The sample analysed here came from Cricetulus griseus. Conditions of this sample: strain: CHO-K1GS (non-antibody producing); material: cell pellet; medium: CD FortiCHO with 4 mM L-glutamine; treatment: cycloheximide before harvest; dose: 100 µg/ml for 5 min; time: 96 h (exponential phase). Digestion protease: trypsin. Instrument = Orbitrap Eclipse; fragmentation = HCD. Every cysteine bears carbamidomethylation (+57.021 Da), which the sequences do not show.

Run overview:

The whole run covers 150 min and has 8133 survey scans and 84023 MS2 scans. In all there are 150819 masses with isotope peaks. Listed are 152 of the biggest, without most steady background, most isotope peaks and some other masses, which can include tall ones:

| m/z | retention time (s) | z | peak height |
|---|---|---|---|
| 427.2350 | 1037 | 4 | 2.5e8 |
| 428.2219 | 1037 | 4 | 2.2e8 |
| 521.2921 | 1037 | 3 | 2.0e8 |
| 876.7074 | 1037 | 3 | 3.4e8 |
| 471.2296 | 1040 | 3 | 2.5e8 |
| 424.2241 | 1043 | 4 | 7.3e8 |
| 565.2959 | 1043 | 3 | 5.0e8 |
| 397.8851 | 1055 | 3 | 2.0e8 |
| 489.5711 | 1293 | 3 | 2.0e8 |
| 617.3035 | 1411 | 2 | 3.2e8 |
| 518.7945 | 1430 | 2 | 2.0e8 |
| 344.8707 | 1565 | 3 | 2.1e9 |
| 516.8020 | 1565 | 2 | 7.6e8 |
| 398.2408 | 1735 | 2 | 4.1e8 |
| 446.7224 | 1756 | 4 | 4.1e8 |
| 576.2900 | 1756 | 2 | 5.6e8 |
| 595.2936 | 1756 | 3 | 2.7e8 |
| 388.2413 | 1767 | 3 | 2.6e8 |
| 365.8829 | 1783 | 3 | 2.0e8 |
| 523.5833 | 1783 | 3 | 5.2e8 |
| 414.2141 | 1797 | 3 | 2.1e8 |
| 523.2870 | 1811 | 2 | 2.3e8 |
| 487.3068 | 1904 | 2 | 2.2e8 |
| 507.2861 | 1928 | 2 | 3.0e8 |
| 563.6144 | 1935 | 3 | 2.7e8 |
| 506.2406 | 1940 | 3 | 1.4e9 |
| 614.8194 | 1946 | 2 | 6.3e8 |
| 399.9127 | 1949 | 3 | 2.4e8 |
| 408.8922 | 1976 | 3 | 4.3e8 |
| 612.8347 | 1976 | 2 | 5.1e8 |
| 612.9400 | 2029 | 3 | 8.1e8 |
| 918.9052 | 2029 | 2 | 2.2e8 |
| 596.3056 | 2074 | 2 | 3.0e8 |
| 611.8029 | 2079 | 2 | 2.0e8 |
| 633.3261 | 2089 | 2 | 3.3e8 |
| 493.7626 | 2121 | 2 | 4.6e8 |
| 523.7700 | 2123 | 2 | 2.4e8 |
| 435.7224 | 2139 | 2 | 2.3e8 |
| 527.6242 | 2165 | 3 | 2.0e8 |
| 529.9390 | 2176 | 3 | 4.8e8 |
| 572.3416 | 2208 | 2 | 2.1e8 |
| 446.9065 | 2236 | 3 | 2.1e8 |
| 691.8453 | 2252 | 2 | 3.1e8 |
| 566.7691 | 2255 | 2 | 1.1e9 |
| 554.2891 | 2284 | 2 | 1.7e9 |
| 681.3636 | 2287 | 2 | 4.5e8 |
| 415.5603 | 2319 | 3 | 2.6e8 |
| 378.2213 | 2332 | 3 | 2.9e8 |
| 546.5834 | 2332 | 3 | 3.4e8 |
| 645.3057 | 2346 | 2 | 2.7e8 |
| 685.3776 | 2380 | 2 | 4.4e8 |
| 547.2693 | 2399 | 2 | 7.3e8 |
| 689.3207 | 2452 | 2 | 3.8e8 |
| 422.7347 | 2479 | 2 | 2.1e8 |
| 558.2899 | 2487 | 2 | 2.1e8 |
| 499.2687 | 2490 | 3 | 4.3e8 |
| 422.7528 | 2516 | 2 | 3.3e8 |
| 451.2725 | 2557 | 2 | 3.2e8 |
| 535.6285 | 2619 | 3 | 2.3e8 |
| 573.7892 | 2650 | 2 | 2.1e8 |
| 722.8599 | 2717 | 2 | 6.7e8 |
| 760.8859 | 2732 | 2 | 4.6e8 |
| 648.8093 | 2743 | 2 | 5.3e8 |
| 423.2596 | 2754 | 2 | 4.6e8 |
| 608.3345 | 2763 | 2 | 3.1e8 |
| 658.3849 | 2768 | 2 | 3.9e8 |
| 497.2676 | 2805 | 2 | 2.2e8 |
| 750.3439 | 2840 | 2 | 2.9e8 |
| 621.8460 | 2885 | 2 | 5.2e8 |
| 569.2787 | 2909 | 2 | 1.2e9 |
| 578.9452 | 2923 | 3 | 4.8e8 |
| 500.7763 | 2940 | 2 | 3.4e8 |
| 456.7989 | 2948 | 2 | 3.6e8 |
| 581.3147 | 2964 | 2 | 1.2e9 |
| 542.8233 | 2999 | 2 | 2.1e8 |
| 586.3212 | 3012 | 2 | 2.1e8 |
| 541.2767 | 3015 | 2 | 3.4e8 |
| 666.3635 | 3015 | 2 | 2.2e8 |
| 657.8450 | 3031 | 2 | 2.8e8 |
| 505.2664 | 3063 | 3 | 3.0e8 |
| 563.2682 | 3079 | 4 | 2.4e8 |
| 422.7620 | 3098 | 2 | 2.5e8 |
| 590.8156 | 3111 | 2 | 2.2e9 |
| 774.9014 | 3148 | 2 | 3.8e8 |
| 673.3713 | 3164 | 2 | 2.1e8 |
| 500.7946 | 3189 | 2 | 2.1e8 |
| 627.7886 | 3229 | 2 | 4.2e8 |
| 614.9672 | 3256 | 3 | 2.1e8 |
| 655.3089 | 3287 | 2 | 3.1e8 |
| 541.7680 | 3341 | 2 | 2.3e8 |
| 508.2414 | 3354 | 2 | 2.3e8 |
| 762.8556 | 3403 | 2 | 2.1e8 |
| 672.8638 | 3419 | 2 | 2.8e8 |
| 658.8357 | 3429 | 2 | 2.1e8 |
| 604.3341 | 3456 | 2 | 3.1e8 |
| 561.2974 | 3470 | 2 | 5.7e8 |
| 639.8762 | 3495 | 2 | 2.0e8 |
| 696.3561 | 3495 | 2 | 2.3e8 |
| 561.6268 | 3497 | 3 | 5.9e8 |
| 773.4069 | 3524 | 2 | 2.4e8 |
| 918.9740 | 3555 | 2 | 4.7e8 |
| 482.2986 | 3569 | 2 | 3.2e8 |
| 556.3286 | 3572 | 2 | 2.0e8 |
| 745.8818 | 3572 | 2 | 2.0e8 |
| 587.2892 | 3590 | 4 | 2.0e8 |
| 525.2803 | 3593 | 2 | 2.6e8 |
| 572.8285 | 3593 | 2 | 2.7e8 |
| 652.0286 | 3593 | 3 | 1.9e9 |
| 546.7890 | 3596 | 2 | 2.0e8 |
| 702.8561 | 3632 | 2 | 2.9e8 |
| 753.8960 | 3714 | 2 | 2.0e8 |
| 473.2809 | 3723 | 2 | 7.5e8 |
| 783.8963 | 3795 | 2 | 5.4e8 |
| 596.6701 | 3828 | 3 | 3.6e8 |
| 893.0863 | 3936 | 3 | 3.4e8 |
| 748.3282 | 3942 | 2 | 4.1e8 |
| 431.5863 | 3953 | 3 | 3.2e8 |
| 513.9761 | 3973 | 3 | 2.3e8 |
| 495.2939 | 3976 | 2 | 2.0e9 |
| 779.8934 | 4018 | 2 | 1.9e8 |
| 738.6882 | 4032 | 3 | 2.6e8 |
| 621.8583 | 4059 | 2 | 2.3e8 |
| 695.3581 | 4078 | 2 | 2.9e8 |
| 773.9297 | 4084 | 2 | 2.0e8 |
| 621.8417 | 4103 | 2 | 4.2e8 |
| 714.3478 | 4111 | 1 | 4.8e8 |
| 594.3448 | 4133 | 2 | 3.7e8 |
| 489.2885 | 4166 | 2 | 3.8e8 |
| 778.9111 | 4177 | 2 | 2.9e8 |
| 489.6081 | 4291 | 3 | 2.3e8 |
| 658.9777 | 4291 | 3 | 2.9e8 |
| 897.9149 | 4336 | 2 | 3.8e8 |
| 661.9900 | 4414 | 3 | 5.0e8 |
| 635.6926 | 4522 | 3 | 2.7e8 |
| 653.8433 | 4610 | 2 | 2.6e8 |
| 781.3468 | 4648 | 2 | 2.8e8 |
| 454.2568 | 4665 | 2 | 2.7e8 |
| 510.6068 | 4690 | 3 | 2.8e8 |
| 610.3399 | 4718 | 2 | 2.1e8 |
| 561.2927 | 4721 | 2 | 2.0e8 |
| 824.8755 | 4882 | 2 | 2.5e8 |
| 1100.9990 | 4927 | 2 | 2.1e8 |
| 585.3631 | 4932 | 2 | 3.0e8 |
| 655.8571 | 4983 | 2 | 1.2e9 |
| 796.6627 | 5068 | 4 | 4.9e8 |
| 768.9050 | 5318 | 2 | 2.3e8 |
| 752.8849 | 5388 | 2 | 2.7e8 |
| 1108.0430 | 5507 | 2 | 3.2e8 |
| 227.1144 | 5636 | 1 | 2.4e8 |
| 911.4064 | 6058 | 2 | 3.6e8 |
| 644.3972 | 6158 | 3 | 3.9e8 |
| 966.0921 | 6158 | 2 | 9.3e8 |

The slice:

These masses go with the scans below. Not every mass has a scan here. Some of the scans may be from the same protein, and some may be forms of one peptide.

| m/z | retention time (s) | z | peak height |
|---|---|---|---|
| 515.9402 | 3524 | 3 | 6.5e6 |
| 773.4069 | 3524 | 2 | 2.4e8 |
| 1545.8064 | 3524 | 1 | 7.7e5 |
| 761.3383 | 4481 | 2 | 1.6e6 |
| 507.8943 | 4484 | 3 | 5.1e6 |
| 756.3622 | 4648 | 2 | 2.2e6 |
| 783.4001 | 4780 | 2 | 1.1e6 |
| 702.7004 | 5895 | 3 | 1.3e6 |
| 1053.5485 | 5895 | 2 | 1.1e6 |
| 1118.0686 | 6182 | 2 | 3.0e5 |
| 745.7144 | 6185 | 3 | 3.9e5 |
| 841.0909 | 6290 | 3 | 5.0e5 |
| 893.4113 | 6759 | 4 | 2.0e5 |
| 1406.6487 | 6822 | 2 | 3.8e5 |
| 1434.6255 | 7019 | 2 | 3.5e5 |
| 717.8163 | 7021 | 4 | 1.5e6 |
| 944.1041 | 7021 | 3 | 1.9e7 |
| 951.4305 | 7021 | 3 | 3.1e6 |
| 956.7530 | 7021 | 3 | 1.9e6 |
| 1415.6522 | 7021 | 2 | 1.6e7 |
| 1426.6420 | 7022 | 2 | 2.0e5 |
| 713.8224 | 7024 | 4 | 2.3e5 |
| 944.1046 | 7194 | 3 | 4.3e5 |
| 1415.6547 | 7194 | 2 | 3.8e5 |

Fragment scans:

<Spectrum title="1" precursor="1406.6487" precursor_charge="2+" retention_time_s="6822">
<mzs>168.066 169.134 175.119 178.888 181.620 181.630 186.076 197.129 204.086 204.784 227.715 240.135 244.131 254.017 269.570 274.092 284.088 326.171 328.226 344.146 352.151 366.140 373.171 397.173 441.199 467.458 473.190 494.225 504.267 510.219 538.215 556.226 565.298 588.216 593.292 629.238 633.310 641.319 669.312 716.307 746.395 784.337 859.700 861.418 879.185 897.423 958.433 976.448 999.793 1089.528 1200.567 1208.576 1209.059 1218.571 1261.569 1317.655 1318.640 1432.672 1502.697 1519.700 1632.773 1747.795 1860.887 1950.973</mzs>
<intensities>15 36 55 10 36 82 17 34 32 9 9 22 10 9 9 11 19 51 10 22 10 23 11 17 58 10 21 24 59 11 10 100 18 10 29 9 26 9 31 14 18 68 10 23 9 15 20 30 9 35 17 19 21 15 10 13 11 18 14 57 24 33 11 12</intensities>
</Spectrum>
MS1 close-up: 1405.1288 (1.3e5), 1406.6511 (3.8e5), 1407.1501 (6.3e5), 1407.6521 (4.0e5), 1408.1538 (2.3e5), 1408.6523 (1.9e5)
Fragment assignments: 504.267 y4, 633.310 y5 +E, 746.395 y6 +L, 861.418 y7 +D, 976.448 y8 +D, 1089.528 y9 +L, 1218.571 y10 +E, 1317.655 y11 +V, 1432.672 y12 +D, 1519.700 y13 +S, 1632.773 y14 +L, 1747.795 y15 +D, 1860.887 y16 +I, 284.088 b3 +D[Dehydrated]GE, 397.173 b4 +L, 494.225 b5 +P, 593.292 b6 +V, 958.433 y8-H2O, 1200.567 y10-H2O, 565.298 a6, 326.171 internal PVE, 344.146 internal VED, 373.171 internal EKD, 441.199 internal PVED, 473.190 internal EDDI, 556.226 internal PVEDD, 669.312 internal PVEDDI
Candidate sequences:
#1 D[Dehydrated]GELPVEDDIDLSDVELDDLEKDEL - 0.80
#2 DGE[Dehydrated]LPVEDDIDLSDVELDDLEKDEL - 0.05
The site of the modification is ambiguous.

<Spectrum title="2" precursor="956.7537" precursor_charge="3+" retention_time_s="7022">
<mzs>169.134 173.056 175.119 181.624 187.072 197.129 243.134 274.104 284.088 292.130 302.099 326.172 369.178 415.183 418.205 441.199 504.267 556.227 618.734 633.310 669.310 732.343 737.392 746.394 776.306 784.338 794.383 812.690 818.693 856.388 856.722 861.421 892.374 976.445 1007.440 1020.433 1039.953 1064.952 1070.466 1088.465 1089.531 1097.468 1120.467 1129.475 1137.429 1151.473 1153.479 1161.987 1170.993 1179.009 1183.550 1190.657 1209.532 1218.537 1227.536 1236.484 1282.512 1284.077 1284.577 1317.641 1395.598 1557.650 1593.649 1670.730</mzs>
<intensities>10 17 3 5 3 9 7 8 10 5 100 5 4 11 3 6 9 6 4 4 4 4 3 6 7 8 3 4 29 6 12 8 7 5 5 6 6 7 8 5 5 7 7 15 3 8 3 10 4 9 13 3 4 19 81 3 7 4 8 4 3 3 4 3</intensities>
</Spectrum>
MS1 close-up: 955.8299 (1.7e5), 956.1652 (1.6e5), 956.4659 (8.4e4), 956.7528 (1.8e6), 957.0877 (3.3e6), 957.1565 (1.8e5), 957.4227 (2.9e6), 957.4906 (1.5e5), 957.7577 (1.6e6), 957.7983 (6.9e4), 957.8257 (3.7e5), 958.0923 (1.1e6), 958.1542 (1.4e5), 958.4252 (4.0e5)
Fragment assignments: nothing assigned
Candidate sequences: no peptide assigned

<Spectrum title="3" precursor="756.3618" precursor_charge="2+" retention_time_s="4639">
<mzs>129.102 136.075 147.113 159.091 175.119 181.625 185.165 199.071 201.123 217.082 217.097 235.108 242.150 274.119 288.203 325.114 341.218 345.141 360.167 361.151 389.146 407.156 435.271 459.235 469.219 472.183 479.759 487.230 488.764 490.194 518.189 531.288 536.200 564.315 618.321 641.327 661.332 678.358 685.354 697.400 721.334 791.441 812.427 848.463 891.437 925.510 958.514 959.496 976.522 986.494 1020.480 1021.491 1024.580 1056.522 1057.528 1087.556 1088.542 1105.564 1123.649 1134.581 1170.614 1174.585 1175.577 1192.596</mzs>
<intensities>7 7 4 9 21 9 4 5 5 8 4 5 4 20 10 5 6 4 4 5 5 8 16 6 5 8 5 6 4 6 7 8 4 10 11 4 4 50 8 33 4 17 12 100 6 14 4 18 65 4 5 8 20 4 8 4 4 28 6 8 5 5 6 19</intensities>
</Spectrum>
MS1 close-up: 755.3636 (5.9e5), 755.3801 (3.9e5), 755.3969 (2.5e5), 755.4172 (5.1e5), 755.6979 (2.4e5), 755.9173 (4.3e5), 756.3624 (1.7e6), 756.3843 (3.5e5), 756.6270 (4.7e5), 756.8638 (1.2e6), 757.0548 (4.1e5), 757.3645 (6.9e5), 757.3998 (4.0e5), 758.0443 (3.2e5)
Fragment assignments: 175.119 y1 +R, 288.203 y2 +L, 435.271 y3 +F, 564.315 y4 +E, 678.358 y5 +N, 791.441 y6 +I, 848.463 y7 +G, 976.522 y8 +Q, 488.764 y8²⁺, 1105.564 y9 +E, 1192.596 y10 +S, 407.156 b4, 536.200 b5 +E, 661.332 y5-NH3, 958.514 y8-H2O, 959.496 y8-NH3, 479.759 y8-H2O²⁺, 1087.556 y9-H2O, 1088.542 y9-NH3, 1174.585 y10-H2O, 1175.577 y10-NH3, 389.146 b4-H2O, 518.189 b5-H2O, 199.071 internal SE-H2O, 217.082 internal SE, 217.097 internal SF-H2O, 235.108 internal SF, 345.141 internal SEQ
Candidate sequences:
#1 [Formyl]-GSFSEQGINEFLR - 0.65
#2 GS[Formyl]FSEQGINEFLR - 0.20
The site of the modification is ambiguous.

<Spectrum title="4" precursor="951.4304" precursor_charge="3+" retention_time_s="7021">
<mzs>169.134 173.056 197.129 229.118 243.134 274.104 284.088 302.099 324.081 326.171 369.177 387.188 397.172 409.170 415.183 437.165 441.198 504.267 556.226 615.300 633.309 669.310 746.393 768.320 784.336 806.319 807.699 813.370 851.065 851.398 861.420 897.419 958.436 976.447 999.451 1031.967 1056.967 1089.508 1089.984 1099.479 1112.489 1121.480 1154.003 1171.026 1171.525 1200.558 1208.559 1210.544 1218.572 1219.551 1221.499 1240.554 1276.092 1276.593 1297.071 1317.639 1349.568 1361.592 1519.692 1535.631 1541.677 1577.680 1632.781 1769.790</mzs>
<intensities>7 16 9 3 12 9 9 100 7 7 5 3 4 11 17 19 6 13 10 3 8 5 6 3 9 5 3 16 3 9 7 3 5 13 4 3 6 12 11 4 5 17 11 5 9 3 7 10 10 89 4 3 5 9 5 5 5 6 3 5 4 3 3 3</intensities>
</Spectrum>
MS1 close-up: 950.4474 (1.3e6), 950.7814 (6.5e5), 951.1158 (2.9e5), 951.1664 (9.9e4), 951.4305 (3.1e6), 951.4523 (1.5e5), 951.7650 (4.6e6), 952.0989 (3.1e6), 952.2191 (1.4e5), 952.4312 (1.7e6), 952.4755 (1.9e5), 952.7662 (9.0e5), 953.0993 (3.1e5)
Fragment assignments: 504.267 y4, 633.309 y5 +E, 746.393 y6 +L, 861.420 y7 +D, 976.447 y8 +D, 1218.572 y10 +EL, 1317.639 y11 +V, 1519.692 y13 +SD, 1632.781 y14 +L, 1769.790 y15 +D[Cation:Na], 999.451 y17²⁺ +DI, 1056.967 y18²⁺ +D, 1121.480 y19²⁺ +E, 1171.026 y20²⁺ +V, 1219.551 y21²⁺ +P, 1276.092 y22²⁺ +L, 851.065 y22³⁺, 173.056 b2 +DG, 302.099 b3 +E, 415.183 b4 +L, 1535.631 b14, 243.134 y2-H2O, 615.300 y5-H2O, 958.436 y8-H2O, 1200.558 y10-H2O, 1112.489 y19-H2O²⁺, 1210.544 y21-H2O²⁺, 284.088 b3-H2O, 397.172 b4-H2O, 274.104 a3, 387.188 a4, 169.134 internal PV-CO, 197.129 internal PV, 229.118 internal VE, 326.171 internal PVE, 441.198 internal PVED, 556.226 internal PVEDD, 669.310 internal PVEDDI, 851.398 y22³⁺ isotope, 1171.525 y20²⁺ isotope, 1276.593 y22²⁺ isotope
Candidate sequences:
#1 DGELPVEDDIDLSDVELDDLEKDEL, carrying a sodium ion in place of a proton (+21.982 Da) at an undetermined site - 0.90

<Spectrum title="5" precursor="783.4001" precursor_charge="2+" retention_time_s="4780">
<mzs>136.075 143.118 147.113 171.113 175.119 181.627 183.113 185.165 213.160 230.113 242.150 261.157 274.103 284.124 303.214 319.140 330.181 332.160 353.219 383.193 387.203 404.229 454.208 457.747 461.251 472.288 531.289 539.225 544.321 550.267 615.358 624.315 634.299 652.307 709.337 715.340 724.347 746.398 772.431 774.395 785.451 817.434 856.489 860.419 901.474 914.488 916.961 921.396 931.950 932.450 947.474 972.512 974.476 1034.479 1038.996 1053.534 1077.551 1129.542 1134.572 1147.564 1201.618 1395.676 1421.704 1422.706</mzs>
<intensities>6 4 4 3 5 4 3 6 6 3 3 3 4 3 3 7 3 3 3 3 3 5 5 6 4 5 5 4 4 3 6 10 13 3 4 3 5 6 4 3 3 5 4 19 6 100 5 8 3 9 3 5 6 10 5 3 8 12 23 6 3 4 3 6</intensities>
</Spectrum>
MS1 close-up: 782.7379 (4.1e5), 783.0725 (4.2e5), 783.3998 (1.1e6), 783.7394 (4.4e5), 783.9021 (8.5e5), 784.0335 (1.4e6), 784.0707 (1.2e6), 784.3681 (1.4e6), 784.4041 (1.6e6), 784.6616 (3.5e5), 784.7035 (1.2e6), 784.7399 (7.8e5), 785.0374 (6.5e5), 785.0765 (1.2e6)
Fragment assignments: 175.119 y1 +R, 544.321 y5, 615.358 y6 +A, 746.398 y7 +M, 817.434 y8 +A, 914.488 y9 +P, 457.747 y9²⁺, 1077.551 y10 +Y, 1134.572 y11 +G, 1395.676 y14 +GGF, 171.113 b2 +GI, 652.307 b7, 634.299 b7-H2O, 143.118 a2, 624.315 a7, 774.395 p-H2O²⁺, 319.140 internal GGFG, 332.160 internal YPA, 387.203 internal MAAI, 136.075 Imm-Y
Candidate sequences:
#1 GIGGFGYPAMAAINAR - 0.99

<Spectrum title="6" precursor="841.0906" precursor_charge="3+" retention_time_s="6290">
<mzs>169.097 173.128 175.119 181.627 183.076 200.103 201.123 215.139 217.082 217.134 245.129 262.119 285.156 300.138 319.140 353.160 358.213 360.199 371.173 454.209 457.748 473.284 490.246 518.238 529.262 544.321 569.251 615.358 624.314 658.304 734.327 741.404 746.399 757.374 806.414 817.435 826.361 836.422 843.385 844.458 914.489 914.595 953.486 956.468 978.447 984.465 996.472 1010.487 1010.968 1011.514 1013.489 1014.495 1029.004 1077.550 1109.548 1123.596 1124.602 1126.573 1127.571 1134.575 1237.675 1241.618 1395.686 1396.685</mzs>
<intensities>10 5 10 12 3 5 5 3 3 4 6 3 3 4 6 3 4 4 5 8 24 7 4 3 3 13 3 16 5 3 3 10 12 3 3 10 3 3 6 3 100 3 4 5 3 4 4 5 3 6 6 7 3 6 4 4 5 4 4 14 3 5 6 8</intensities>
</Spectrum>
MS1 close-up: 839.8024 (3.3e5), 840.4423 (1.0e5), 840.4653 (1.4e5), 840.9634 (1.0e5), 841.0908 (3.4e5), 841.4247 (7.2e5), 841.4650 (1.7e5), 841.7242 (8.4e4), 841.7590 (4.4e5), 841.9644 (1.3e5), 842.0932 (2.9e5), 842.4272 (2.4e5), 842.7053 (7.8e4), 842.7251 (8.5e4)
Relative to scan 5, the neutral mass is about 955.46 Da heavier. Shared peaks include that scan's y6, y7, y8, y9, y9²⁺, y10, y11 and y14. Moved by the same mass: that scan's b2 to 1126.573 (b11 here).
Fragment assignments: 175.119 y1 +R, 360.199 y3 +NA, 473.284 y4 +I, 544.321 y5 +A, 615.358 y6 +A, 746.399 y7 +M, 817.435 y8 +A, 914.489 y9 +P, 457.748 y9²⁺, 1077.550 y10 +Y, 1134.575 y11 +G, 1395.686 y14 +GGF, 200.103 b2 +AQ, 529.262 b5 +SEL, 658.304 b6 +E, 843.385 b8 +NA, 956.468 b9 +L, 1013.489 b10 +G, 1126.573 b11 +I, 183.076 b2-NH3, 826.361 b8-NH3, 996.472 b10-NH3, 1109.548 b11-NH3, 169.097 internal PA, 217.082 internal SE, 262.119 internal GGF, 285.156 internal GIGG, 300.138 internal PAM, 319.140 internal GGFG, 371.173 internal PAMA, 1014.495 b10 isotope, 1127.571 b11 isotope, 1396.685 y14 isotope
Candidate sequences:
#1 AQSELENALGIGGFGYPAMAAINAR - 0.99

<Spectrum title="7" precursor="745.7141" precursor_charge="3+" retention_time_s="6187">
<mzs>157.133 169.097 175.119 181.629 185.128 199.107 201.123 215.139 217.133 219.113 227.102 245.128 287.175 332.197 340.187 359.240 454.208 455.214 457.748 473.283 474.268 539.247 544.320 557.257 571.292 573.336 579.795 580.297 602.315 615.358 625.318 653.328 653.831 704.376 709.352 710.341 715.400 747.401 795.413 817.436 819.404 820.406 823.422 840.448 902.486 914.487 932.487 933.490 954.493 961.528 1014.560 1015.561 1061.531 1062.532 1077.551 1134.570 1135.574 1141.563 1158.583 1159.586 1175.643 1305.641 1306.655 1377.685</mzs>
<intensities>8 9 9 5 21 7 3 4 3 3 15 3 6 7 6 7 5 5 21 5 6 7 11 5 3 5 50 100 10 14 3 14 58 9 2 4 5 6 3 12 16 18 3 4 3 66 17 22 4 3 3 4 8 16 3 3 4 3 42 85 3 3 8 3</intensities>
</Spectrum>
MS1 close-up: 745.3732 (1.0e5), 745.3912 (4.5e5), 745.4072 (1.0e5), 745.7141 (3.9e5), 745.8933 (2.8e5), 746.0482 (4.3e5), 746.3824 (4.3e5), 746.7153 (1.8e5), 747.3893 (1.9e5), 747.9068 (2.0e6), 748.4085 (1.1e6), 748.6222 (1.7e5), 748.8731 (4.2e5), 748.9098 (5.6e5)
Against scan 6, this peptide measures about 286.13 Da lighter. Recurring here: that scan's y4, y5, y6, y8, y9, y9²⁺, y10 and y11. Shifted by that mass: that scan's b8 to 557.257 (b5 here), b11 to 840.448 (b8 here).
Fragment assignments: 175.119 y1 +R, 473.283 y4 +INA, 544.320 y5 +A, 615.358 y6 +A, 817.436 y8 +AM, 914.487 y9 +P, 457.748 y9²⁺, 1077.551 y10 +Y, 1134.570 y11 +G, 932.487 y19²⁺, 557.257 b5, 840.448 b8 +LGI, 954.493 b10 +GG, 1158.583 b12 +FG, 539.247 b5-H2O, 709.352 b7-H2O, 710.341 b7-NH3, 823.422 b8-NH3, 1141.563 b12-NH3, 215.139 a2, 1135.574 y11 isotope
Candidate sequences:
#1 ELENALGIGGFGYPAMAAINAR - 0.98

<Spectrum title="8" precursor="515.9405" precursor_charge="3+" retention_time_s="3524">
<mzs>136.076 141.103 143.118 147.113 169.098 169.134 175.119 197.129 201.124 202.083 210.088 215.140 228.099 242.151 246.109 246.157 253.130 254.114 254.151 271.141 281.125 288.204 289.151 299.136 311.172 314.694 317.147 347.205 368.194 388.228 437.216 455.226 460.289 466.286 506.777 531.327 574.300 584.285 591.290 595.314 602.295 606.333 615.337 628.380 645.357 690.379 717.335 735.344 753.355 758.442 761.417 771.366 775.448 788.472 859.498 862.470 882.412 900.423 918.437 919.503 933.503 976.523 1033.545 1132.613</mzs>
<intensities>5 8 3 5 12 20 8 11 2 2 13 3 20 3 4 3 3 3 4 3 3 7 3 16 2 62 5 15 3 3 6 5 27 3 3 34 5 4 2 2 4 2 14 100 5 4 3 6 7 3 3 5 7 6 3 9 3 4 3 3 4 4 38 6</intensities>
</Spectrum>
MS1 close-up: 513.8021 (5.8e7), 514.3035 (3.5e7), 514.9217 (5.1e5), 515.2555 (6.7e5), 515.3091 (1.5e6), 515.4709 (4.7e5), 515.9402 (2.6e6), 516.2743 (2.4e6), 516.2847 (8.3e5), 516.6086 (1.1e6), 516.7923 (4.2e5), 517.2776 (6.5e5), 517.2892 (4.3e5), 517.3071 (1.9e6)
Fragment assignments: 175.119 y1 +R, 246.157 y2 +A, 347.205 y3 +T, 460.289 y4 +I, 531.327 y5 +A, 628.380 y6 +P, 314.694 y6²⁺, 775.448 y7 +F, 388.228 y7²⁺, 919.503 y9 +GS, 976.523 y10 +G, 1033.545 y11 +G, 1132.613 y12 +V, 615.337 y13²⁺ +P, 246.109 b3 +GST, 317.147 b4 +A, 771.366 b10, 918.437 b11 +F, 606.333 y13-H2O²⁺, 228.099 b3-H2O, 299.136 b4-H2O, 753.355 b10-H2O, 900.423 b11-H2O, 289.151 a4, 141.103 internal AP-CO, 169.098 internal AP, 169.134 internal PV-CO, 197.129 internal PV, 202.083 internal GGS, 215.140 internal IT, 254.151 internal PVG, 271.141 internal VGGG, 311.172 internal PVGG, 368.194 internal PVGGG, 455.226 internal PVGGGS
Candidate sequences:
#1 GSTAPVGGGSFPAITAR - 0.99

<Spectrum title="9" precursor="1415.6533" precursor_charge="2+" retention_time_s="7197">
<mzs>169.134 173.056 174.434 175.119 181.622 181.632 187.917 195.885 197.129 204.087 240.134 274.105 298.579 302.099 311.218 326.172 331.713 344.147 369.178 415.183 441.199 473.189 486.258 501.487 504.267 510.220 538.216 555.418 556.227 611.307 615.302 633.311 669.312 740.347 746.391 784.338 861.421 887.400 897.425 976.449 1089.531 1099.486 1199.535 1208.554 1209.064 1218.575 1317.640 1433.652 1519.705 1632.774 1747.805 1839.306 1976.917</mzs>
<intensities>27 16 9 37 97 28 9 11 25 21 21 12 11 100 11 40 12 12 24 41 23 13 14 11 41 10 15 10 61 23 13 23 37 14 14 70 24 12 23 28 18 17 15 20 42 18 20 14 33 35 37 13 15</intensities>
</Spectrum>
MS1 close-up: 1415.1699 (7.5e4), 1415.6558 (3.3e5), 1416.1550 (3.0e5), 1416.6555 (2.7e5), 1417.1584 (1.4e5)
Relative to scan 4, the neutral mass is about 21.98 Da lighter. Recurring here: that scan's y5, y6, y7, y8, y10, y11, y13 and y14. Moved by the same mass, divided by the ion's charge: scan 4's y15 to 1747.805, y21²⁺ to 1208.554.
Fragment assignments: 504.267 y4, 633.311 y5 +E, 746.391 y6 +L, 861.421 y7 +D, 976.449 y8 +D, 1089.531 y9 +L, 1218.575 y10 +E, 1317.640 y11 +V, 1519.705 y13 +SD, 1632.774 y14 +L, 1747.805 y15 +D, 1208.554 y21²⁺, 173.056 b2 +DG, 302.099 b3 +E, 415.183 b4 +L, 611.307 b6 +PV, 740.347 b7 +E, 486.258 y4-H2O, 615.302 y5-H2O, 274.105 a3, 169.134 internal PV-CO, 197.129 internal PV, 326.172 internal PVE, 344.147 internal VED, 441.199 internal PVED, 473.189 internal EDDI, 556.227 internal PVEDD, 669.312 internal PVEDDI, 1209.064 y21²⁺ isotope
Candidate sequences:
#1 DGELPVEDDIDLSDVELDDLEKDEL - 0.99

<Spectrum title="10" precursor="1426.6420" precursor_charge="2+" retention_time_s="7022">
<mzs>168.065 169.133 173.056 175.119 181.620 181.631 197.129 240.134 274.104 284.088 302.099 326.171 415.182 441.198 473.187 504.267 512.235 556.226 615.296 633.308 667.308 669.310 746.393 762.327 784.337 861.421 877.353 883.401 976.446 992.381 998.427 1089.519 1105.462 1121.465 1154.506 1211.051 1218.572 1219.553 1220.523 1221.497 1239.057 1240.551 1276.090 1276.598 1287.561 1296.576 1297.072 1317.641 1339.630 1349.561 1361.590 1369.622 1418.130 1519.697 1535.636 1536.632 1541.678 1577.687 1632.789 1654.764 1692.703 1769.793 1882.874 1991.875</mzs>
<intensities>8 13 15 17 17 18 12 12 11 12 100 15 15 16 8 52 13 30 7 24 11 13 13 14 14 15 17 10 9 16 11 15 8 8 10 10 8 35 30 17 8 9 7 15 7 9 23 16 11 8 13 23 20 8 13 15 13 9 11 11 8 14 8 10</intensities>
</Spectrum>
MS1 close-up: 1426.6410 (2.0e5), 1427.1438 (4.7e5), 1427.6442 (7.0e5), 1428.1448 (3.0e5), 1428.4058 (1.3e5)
Same neutral mass as scan 4, in a different charge state and at about the same time. A modification may sit on another residue here, which would move the fragments between the two sites. The peaks in common include scan 4's y7, y8, y10, y11, y13, y14, y21²⁺ and y22²⁺.
Fragment assignments: 504.267 y4, 633.308 y5 +E, 746.393 y6 +L, 861.421 y7 +D, 976.446 y8 +D, 1218.572 y10 +EL, 1317.641 y11 +V, 1519.697 y13 +SD, 1632.789 y14 +L, 1219.553 y21²⁺, 1276.090 y22²⁺ +L, 173.056 b2 +DG, 302.099 b3 +E, 415.182 b4 +L, 512.235 b5 +P, 762.327 b7 +VE[Cation:Na], 877.353 b8 +D, 992.381 b9 +D, 1105.462 b10 +I, 1535.636 b14, 1239.057 b22²⁺, 1296.576 b23²⁺ +D, 615.296 y5-H2O, 284.088 b3-H2O, 1287.561 b23-H2O²⁺, 274.104 a3, 1418.130 p-NH3²⁺, 169.133 internal PV-CO, 197.129 internal PV, 473.187 internal ELDD, 1276.598 y22²⁺ isotope, 1297.072 b23²⁺ isotope, 1536.632 b14 isotope
Candidate sequences:
#1 DGELPVEDDIDLSDVELDDLEKDEL + a sodium ion in place of a proton (+21.982 Da) (site open) - 0.90

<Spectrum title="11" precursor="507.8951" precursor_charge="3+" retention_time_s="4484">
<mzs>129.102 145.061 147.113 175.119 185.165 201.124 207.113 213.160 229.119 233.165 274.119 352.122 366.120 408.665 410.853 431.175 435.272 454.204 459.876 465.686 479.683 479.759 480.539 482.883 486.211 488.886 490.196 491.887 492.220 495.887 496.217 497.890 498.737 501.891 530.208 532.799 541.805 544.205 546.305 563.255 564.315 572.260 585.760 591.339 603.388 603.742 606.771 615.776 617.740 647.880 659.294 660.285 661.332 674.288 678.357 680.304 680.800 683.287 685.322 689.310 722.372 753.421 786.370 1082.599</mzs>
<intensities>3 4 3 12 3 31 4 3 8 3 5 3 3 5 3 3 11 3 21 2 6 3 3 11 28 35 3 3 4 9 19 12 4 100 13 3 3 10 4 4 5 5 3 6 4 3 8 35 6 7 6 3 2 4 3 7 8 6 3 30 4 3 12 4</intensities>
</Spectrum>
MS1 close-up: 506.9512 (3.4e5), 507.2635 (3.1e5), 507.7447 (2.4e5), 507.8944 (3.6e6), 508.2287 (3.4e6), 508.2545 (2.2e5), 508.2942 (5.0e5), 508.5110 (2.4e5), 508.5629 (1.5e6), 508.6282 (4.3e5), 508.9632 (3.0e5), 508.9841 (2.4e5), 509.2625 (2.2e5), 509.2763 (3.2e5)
Fragment assignments: 175.119 y1 +R, 435.272 y3 +FL, 564.315 y4 +E, 678.357 y5 +N, 572.260 y9²⁺, 615.776 y10²⁺ +S, 410.853 y10³⁺, 689.310 y11²⁺ +F, 459.876 y11³⁺, 488.886 y12³⁺ +S, 145.061 b2 +GS, 546.305 y4-H2O, 661.332 y5-NH3, 479.759 y8-H2O²⁺, 563.255 y9-H2O²⁺, 606.771 y10-H2O²⁺, 680.304 y11-H2O²⁺, 680.800 y11-NH3²⁺, 274.119 b3-H2O, 501.891 p-H2O³⁺
Candidate sequences:
#1 GSFSEQGINEFLR plus a calcium ion in place of two protons (+37.947 Da), site not determined - 0.90

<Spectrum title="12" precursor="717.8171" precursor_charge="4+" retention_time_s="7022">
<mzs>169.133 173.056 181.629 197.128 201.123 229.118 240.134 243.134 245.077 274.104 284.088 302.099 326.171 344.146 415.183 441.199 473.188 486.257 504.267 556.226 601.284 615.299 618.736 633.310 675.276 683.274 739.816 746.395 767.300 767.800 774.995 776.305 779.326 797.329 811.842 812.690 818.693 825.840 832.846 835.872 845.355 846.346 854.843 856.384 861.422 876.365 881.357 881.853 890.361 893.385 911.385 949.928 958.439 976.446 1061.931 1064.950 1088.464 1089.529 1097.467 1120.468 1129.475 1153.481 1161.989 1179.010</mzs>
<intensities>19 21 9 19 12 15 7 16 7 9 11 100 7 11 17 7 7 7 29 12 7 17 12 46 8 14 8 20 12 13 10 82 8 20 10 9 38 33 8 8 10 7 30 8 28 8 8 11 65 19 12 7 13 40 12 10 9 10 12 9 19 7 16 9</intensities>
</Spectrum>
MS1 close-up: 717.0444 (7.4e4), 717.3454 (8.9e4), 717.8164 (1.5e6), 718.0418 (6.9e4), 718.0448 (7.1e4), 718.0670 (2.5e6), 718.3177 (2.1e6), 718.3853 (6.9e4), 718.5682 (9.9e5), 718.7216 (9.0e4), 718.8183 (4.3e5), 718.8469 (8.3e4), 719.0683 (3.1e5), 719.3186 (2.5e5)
Fragment assignments: nothing assigned
Candidate sequences: not identified

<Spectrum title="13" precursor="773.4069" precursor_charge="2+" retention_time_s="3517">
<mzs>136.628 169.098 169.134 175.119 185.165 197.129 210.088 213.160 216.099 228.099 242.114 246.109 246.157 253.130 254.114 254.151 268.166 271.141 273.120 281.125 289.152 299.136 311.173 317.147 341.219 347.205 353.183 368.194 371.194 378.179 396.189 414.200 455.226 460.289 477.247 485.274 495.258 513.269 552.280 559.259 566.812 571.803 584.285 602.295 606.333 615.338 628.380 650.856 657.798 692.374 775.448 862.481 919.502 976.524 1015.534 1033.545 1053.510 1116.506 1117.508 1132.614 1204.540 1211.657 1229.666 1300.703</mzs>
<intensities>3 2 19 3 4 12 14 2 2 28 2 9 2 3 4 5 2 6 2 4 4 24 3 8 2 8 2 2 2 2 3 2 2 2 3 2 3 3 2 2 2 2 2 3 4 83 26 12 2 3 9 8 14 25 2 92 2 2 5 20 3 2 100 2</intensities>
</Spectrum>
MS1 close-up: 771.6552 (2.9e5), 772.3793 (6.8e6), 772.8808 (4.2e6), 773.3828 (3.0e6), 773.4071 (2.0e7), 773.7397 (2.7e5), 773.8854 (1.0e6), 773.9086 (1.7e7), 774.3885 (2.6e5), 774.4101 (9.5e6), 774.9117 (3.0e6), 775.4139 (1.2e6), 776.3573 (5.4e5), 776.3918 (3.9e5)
Same neutral mass as scan 8, in a different charge state and at about the same time. Recurring here: scan 8's y4, y6, y7, y9, y10, y11, y12 and y13²⁺.
Fragment assignments: 175.119 y1 +R, 246.157 y2 +A, 347.205 y3 +T, 460.289 y4 +I, 628.380 y6 +PA, 775.448 y7 +F, 862.481 y8 +S, 919.502 y9 +G, 976.524 y10 +G, 1033.545 y11 +G, 1132.614 y12 +V, 566.812 y12²⁺, 1229.666 y13 +P, 615.338 y13²⁺, 1300.703 y14 +A, 650.856 y14²⁺, 246.109 b3 +GST, 317.147 b4 +A, 414.200 b5 +P, 513.269 b6 +V, 1015.534 y11-H2O, 1211.657 y13-H2O, 606.333 y13-H2O²⁺, 692.374 y15-H2O²⁺, 228.099 b3-H2O, 299.136 b4-H2O, 396.189 b5-H2O, 495.258 b6-H2O, 552.280 b7-H2O, 289.152 a4, 485.274 a6, 169.098 internal AP, 169.134 internal PV-CO, 197.129 internal PV, 254.151 internal PVG, 268.166 internal APV, 271.141 internal VGGG, 311.173 internal PVGG, 368.194 internal PVGGG, 455.226 internal PVGGGS
Candidate sequences:
#1 GSTAPVGGGSFPAITAR - 0.99

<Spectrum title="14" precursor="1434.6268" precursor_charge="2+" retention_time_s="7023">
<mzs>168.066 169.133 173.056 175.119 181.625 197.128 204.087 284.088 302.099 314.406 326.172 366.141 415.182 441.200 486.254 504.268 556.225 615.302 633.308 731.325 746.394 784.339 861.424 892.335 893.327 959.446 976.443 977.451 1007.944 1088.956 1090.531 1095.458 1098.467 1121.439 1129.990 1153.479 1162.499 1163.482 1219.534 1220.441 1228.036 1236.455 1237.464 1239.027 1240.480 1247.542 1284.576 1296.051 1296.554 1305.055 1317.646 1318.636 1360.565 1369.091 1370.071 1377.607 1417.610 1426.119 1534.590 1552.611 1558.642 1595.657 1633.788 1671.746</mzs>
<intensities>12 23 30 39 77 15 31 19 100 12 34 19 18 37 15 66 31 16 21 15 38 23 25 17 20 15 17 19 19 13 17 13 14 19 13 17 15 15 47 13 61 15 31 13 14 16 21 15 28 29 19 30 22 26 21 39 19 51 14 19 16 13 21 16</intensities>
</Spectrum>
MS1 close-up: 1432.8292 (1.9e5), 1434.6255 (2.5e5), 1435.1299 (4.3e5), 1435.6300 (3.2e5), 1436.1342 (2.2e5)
Compared with scan 9, the neutral mass is about 37.95 Da heavier. Shared peaks include scan 9's b3, b4, y4, y5, y6, y7, y8 and y11.
Fragment assignments: 504.268 y4, 633.308 y5 +E, 746.394 y6 +L, 861.424 y7 +D, 976.443 y8 +D, 1317.646 y11 +VEL, 173.056 b2 +DG, 302.099 b3 +E, 415.182 b4 +L, 893.327 b8, 1121.439 b10 +DI, 1236.455 b11 +D, 1369.091 b24²⁺, 486.254 y4-H2O, 615.302 y5-H2O, 284.088 b3-H2O, 1296.051 b23-NH3²⁺, 1360.565 b24-NH3²⁺, 1426.119 p-NH3²⁺, 977.451 y8 isotope, 1296.554 b23-NH3²⁺ isotope
Candidate sequences:
#1 DGELPVEDDIDLSDVELDDLEKDEL and a calcium ion in place of two protons (+37.947 Da), position not fixed by the fragments - 0.90

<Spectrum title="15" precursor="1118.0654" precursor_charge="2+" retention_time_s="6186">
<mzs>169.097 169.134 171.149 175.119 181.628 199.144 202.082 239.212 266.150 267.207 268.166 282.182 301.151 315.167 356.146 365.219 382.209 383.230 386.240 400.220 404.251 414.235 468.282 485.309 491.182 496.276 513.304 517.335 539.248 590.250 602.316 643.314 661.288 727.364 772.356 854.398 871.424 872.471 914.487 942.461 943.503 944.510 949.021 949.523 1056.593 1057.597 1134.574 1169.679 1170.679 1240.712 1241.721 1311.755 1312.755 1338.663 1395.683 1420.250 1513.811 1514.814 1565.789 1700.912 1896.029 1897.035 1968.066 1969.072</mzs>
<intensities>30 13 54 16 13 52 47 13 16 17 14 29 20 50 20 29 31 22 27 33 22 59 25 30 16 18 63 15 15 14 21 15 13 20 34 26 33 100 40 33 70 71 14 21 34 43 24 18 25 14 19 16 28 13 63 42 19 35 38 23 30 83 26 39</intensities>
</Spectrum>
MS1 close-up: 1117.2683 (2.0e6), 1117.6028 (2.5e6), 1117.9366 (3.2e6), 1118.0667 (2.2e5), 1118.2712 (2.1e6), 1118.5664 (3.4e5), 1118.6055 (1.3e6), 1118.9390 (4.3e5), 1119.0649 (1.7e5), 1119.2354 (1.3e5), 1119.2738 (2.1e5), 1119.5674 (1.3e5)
The same neutral mass as scan 7, in a different charge state and at about the same time. Shared peaks include scan 7's y1, y9 and y11.
Fragment assignments: 175.119 y1 +R, 914.487 y9, 1134.574 y11 +GY, 1338.663 y13 +GF, 1395.683 y14 +G, 1565.789 y16 +GI, 727.364 b7, 539.248 b5-H2O
Candidate sequences:
#1 ELENALGIGGFGYPAMAAINAR - 0.90

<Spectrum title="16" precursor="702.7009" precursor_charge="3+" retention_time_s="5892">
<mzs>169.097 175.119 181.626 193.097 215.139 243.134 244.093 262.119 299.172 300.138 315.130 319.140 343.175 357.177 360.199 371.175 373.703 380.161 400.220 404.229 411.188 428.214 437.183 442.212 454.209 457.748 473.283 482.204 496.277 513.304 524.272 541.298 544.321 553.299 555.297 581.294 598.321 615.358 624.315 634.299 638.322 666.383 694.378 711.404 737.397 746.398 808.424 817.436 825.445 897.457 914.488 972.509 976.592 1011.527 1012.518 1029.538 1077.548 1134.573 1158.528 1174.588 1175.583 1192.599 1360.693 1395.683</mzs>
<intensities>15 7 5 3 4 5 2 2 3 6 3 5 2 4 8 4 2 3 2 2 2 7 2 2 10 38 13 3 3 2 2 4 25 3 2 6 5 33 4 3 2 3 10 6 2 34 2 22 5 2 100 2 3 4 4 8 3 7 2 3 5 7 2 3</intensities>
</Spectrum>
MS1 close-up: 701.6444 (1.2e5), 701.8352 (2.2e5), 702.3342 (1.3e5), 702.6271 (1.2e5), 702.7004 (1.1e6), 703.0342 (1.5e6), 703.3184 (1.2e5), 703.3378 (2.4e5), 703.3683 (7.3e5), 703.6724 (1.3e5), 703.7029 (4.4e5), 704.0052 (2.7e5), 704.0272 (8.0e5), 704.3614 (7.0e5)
Relative to scan 15, the neutral mass is about 129.04 Da lighter. Shared peaks include scan 15's y1, y9, y11 and y14. Shifted by that mass: scan 15's b7 to 598.321 (b6 here).
Fragment assignments: 175.119 y1 +R, 360.199 y3 +NA, 473.283 y4 +I, 544.321 y5 +A, 615.358 y6 +A, 746.398 y7 +M, 373.703 y7²⁺, 817.436 y8 +A, 914.488 y9 +P, 457.748 y9²⁺, 1077.548 y10 +Y, 1134.573 y11 +G, 1395.683 y14 +GGF, 243.134 b2 +LE, 357.177 b3 +N, 428.214 b4 +A, 541.298 b5 +L, 598.321 b6 +G, 711.404 b7 +I, 825.445 b9 +GG, 972.509 b10 +F, 1029.538 b11 +G, 1192.599 b12 +Y, 1360.693 b14 +PA, 343.175 y3-NH3, 897.457 y9-NH3, 411.188 b4-NH3, 524.272 b5-NH3, 581.294 b6-NH3, 694.378 b7-NH3, 808.424 b9-NH3, 1011.527 b11-H2O, 1012.518 b11-NH3, 1174.588 b12-H2O, 1175.583 b12-NH3, 215.139 a2, 400.220 a4, 513.304 a5, 169.097 internal PA, 244.093 internal EN, 262.119 internal GGF, 299.172 internal NAL, 300.138 internal PAM, 315.130 internal ENA, 319.140 internal GGFG, 371.175 internal PAMA, 442.212 internal PAMAA, 555.297 internal PAMAAI
Candidate sequences:
#1 LENALGIGGFGYPAMAAINAR - 0.99

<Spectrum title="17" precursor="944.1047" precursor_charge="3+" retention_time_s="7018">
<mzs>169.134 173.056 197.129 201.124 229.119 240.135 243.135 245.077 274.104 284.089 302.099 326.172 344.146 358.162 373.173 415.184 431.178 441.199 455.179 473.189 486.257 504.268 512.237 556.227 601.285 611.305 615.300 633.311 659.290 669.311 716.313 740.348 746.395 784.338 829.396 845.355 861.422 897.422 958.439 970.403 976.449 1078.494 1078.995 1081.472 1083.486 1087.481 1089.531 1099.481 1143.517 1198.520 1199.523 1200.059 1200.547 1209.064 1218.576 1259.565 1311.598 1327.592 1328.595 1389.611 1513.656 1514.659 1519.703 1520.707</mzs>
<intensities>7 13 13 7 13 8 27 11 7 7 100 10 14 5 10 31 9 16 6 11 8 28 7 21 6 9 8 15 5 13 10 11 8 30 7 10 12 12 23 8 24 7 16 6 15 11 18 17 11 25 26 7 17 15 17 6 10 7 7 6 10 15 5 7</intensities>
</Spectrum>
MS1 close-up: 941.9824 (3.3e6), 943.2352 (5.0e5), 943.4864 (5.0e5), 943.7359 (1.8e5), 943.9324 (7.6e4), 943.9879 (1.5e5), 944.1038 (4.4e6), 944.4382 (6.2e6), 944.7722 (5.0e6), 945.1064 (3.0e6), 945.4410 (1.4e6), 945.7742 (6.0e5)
Same neutral mass as scan 9, at another charge, but 3 min earlier. Recurring here: scan 9's y4, y5, y6, y7, y8, y9, y10 and y13.
Fragment assignments: 504.268 y4, 633.311 y5 +E, 746.395 y6 +L, 861.422 y7 +D, 976.449 y8 +D, 1089.531 y9 +L, 1218.576 y10 +E, 1519.703 y13 +SDV, 173.056 b2 +DG, 302.099 b3 +E, 415.184 b4 +L, 512.237 b5 +P, 611.305 b6 +V, 740.348 b7 +E, 970.403 b9 +DD, 1083.486 b10 +I, 1198.520 b11 +D, 1311.598 b12 +L, 1513.656 b14 +SD, 243.135 y2-H2O, 358.162 y3-H2O, 486.257 y4-H2O, 615.300 y5-H2O, 958.439 y8-H2O, 601.285 y10-NH3²⁺, 1200.059 y21-NH3²⁺, 284.089 b3-H2O, 274.104 a3, 169.134 internal PV-CO, 197.129 internal PV, 201.124 internal LS, 229.119 internal VE, 245.077 internal ED, 326.172 internal PVE, 344.146 internal VED, 373.173 internal EKD, 431.178 internal DLSD, 441.199 internal PVED, 473.189 internal EDDI, 556.227 internal PVEDD, 669.311 internal PVEDDI, 1199.523 b11 isotope, 1514.659 b14 isotope, 1520.707 y13 isotope
Candidate sequences:
#1 DGELPVEDDIDLSDVELDDLEKDEL - 0.99

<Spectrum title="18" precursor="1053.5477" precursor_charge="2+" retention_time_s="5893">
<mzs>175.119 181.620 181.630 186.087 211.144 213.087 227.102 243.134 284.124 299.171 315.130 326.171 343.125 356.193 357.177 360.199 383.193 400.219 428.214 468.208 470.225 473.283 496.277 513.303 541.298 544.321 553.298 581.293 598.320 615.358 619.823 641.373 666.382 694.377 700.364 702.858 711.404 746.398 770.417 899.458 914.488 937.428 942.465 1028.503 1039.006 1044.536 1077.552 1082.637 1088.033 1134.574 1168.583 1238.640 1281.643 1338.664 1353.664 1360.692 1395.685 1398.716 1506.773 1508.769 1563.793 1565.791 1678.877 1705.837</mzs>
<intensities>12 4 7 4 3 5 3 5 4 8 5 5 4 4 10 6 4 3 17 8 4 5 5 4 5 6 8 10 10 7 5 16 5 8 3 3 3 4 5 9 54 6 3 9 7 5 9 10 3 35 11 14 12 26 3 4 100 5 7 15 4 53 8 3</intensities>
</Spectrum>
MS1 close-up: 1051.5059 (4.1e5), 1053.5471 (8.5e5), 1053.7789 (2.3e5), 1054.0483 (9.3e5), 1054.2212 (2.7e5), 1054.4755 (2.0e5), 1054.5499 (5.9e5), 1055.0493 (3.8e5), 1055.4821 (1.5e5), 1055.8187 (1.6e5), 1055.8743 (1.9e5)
Same neutral mass as scan 16, at another charge and at about the same time. Recurring here: that scan's y4, y5, y6, y7, y9, y10, y11 and y14.
Fragment assignments: 175.119 y1 +R, 360.199 y3 +NA, 473.283 y4 +I, 544.321 y5 +A, 615.358 y6 +A, 746.398 y7 +M, 914.488 y9 +PA, 1077.552 y10 +Y, 1134.574 y11 +G, 1281.643 y12 +F, 1338.664 y13 +G, 1395.685 y14 +G, 1508.769 y15 +I, 1565.791 y16 +G, 1678.877 y17 +L, 243.134 b2 +LE, 357.177 b3 +N, 428.214 b4 +A, 541.298 b5 +L, 598.320 b6 +G, 711.404 b7 +I, 1360.692 b14, 581.293 b6-NH3, 694.377 b7-NH3, 400.219 a4, 513.303 a5, 1044.536 p-H2O²⁺, 186.087 internal NA, 299.171 internal NAL, 315.130 internal ENA, 356.193 internal NALG
Candidate sequences:
#1 LENALGIGGFGYPAMAAINAR - 0.99

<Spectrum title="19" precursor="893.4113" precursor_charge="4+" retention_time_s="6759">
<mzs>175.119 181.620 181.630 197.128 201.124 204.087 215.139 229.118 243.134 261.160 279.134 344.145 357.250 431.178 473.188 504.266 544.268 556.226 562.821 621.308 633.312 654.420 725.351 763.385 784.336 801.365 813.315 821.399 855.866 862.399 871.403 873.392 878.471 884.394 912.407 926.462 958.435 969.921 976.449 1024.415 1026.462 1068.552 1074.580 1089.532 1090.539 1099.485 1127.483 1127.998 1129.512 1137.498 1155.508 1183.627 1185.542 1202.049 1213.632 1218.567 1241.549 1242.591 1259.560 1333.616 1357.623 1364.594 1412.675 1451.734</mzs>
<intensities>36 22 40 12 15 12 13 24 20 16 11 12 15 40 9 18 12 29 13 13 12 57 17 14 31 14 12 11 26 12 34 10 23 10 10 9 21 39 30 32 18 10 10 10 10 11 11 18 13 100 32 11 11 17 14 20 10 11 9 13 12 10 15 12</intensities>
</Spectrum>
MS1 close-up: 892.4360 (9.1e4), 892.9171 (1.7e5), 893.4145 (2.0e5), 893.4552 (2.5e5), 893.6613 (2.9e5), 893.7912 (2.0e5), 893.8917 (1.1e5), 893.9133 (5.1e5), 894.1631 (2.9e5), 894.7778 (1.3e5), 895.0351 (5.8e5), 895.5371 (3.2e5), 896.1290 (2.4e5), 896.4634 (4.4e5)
Relative to scan 17, this peptide measures about 740.32 Da heavier. The peaks in common include that scan's y4, y5, y8, y9 and y10. Moved by the same mass: scan 17's b4 to 1155.508 (b10 here).
Fragment assignments: 504.266 y4, 633.312 y5 +E, 976.449 y8 +DDL, 1089.532 y9 +L, 1218.567 y10 +E, 1155.508 b10, 855.866 b15²⁺, 912.407 b16²⁺ +I, 969.921 b17²⁺ +D, 1026.462 b18²⁺ +L, 1127.483 b20²⁺ +SD, 1241.549 b22²⁺ +VE, 243.134 y2-H2O, 958.435 y8-H2O, 1024.415 b9-H2O, 1137.498 b10-H2O, 1333.616 b12-H2O, 344.145 internal VED, 431.178 internal DLSD, 473.188 internal EDDI, 556.226 internal PVEDD, 1090.539 y9 isotope
Candidate sequences:
#1 EPWDGRDGELPVEDDIDLSDVELDDLEKDEL - 0.90

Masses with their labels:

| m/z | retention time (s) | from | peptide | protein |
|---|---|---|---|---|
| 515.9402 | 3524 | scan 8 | GSTAPVGGGSFPAITAR | Pdia6 |
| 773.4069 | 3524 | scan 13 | GSTAPVGGGSFPAITAR | Pdia6 |
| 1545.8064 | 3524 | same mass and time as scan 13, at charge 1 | GSTAPVGGGSFPAITAR | Pdia6 |
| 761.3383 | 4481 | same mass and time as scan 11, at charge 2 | GSFSEQGINEFLR + a calcium ion in place of two protons (+37.947 Da) (site open) | Pdia6 |
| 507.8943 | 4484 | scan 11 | GSFSEQGINEFLR with a calcium ion in place of two protons (+37.947 Da) (unlocalised) | Pdia6 |
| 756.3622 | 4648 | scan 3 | [Formyl]-GSFSEQGINEFLR (site uncertain) | Pdia6 |
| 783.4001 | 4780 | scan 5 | GIGGFGYPAMAAINAR | Pdia6 |
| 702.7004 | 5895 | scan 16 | LENALGIGGFGYPAMAAINAR | Pdia6 |
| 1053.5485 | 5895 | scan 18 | LENALGIGGFGYPAMAAINAR | Pdia6 |
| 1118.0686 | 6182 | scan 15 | ELENALGIGGFGYPAMAAINAR | Pdia6 |
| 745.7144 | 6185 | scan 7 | ELENALGIGGFGYPAMAAINAR | Pdia6 |
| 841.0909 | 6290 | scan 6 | AQSELENALGIGGFGYPAMAAINAR | Pdia6 |
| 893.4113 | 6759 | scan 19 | EPWDGRDGELPVEDDIDLSDVELDDLEKDEL | Pdia6 |
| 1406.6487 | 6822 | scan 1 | D[Dehydrated]GELPVEDDIDLSDVELDDLEKDEL (site uncertain) | Pdia6 |
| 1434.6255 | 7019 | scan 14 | DGELPVEDDIDLSDVELDDLEKDEL and a calcium ion in place of two protons (+37.947 Da), position not fixed by the fragments | Pdia6 |
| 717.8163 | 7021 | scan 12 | not assigned | - |
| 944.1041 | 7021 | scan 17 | DGELPVEDDIDLSDVELDDLEKDEL | Pdia6 |
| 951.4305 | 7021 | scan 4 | DGELPVEDDIDLSDVELDDLEKDEL, carrying a sodium ion in place of a proton (+21.982 Da) at an undetermined site | Pdia6 |
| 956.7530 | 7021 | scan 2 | not assigned | - |
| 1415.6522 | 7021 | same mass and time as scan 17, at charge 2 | DGELPVEDDIDLSDVELDDLEKDEL | Pdia6 |
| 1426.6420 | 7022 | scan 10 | DGELPVEDDIDLSDVELDDLEKDEL with a sodium ion in place of a proton (+21.982 Da); the site is not settled | Pdia6 |
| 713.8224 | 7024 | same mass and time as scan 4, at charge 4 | DGELPVEDDIDLSDVELDDLEKDEL + a sodium ion in place of a proton (+21.982 Da) (site open) | Pdia6 |
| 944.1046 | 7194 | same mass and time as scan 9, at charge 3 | DGELPVEDDIDLSDVELDDLEKDEL | Pdia6 |
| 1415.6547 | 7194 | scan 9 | DGELPVEDDIDLSDVELDDLEKDEL | Pdia6 |

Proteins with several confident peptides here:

- Scans 1, 3, 4, 5, 6, 7, 8, 9, 10, 11, 13, 14, 15, 16, 17, 18 and 19: 8 peptides of Protein disulfide-isomerase A6 (Pdia6, A0A8C2MCQ6). These scans cover residues 346-370, 379-391 and 398-445 of its 445 residues.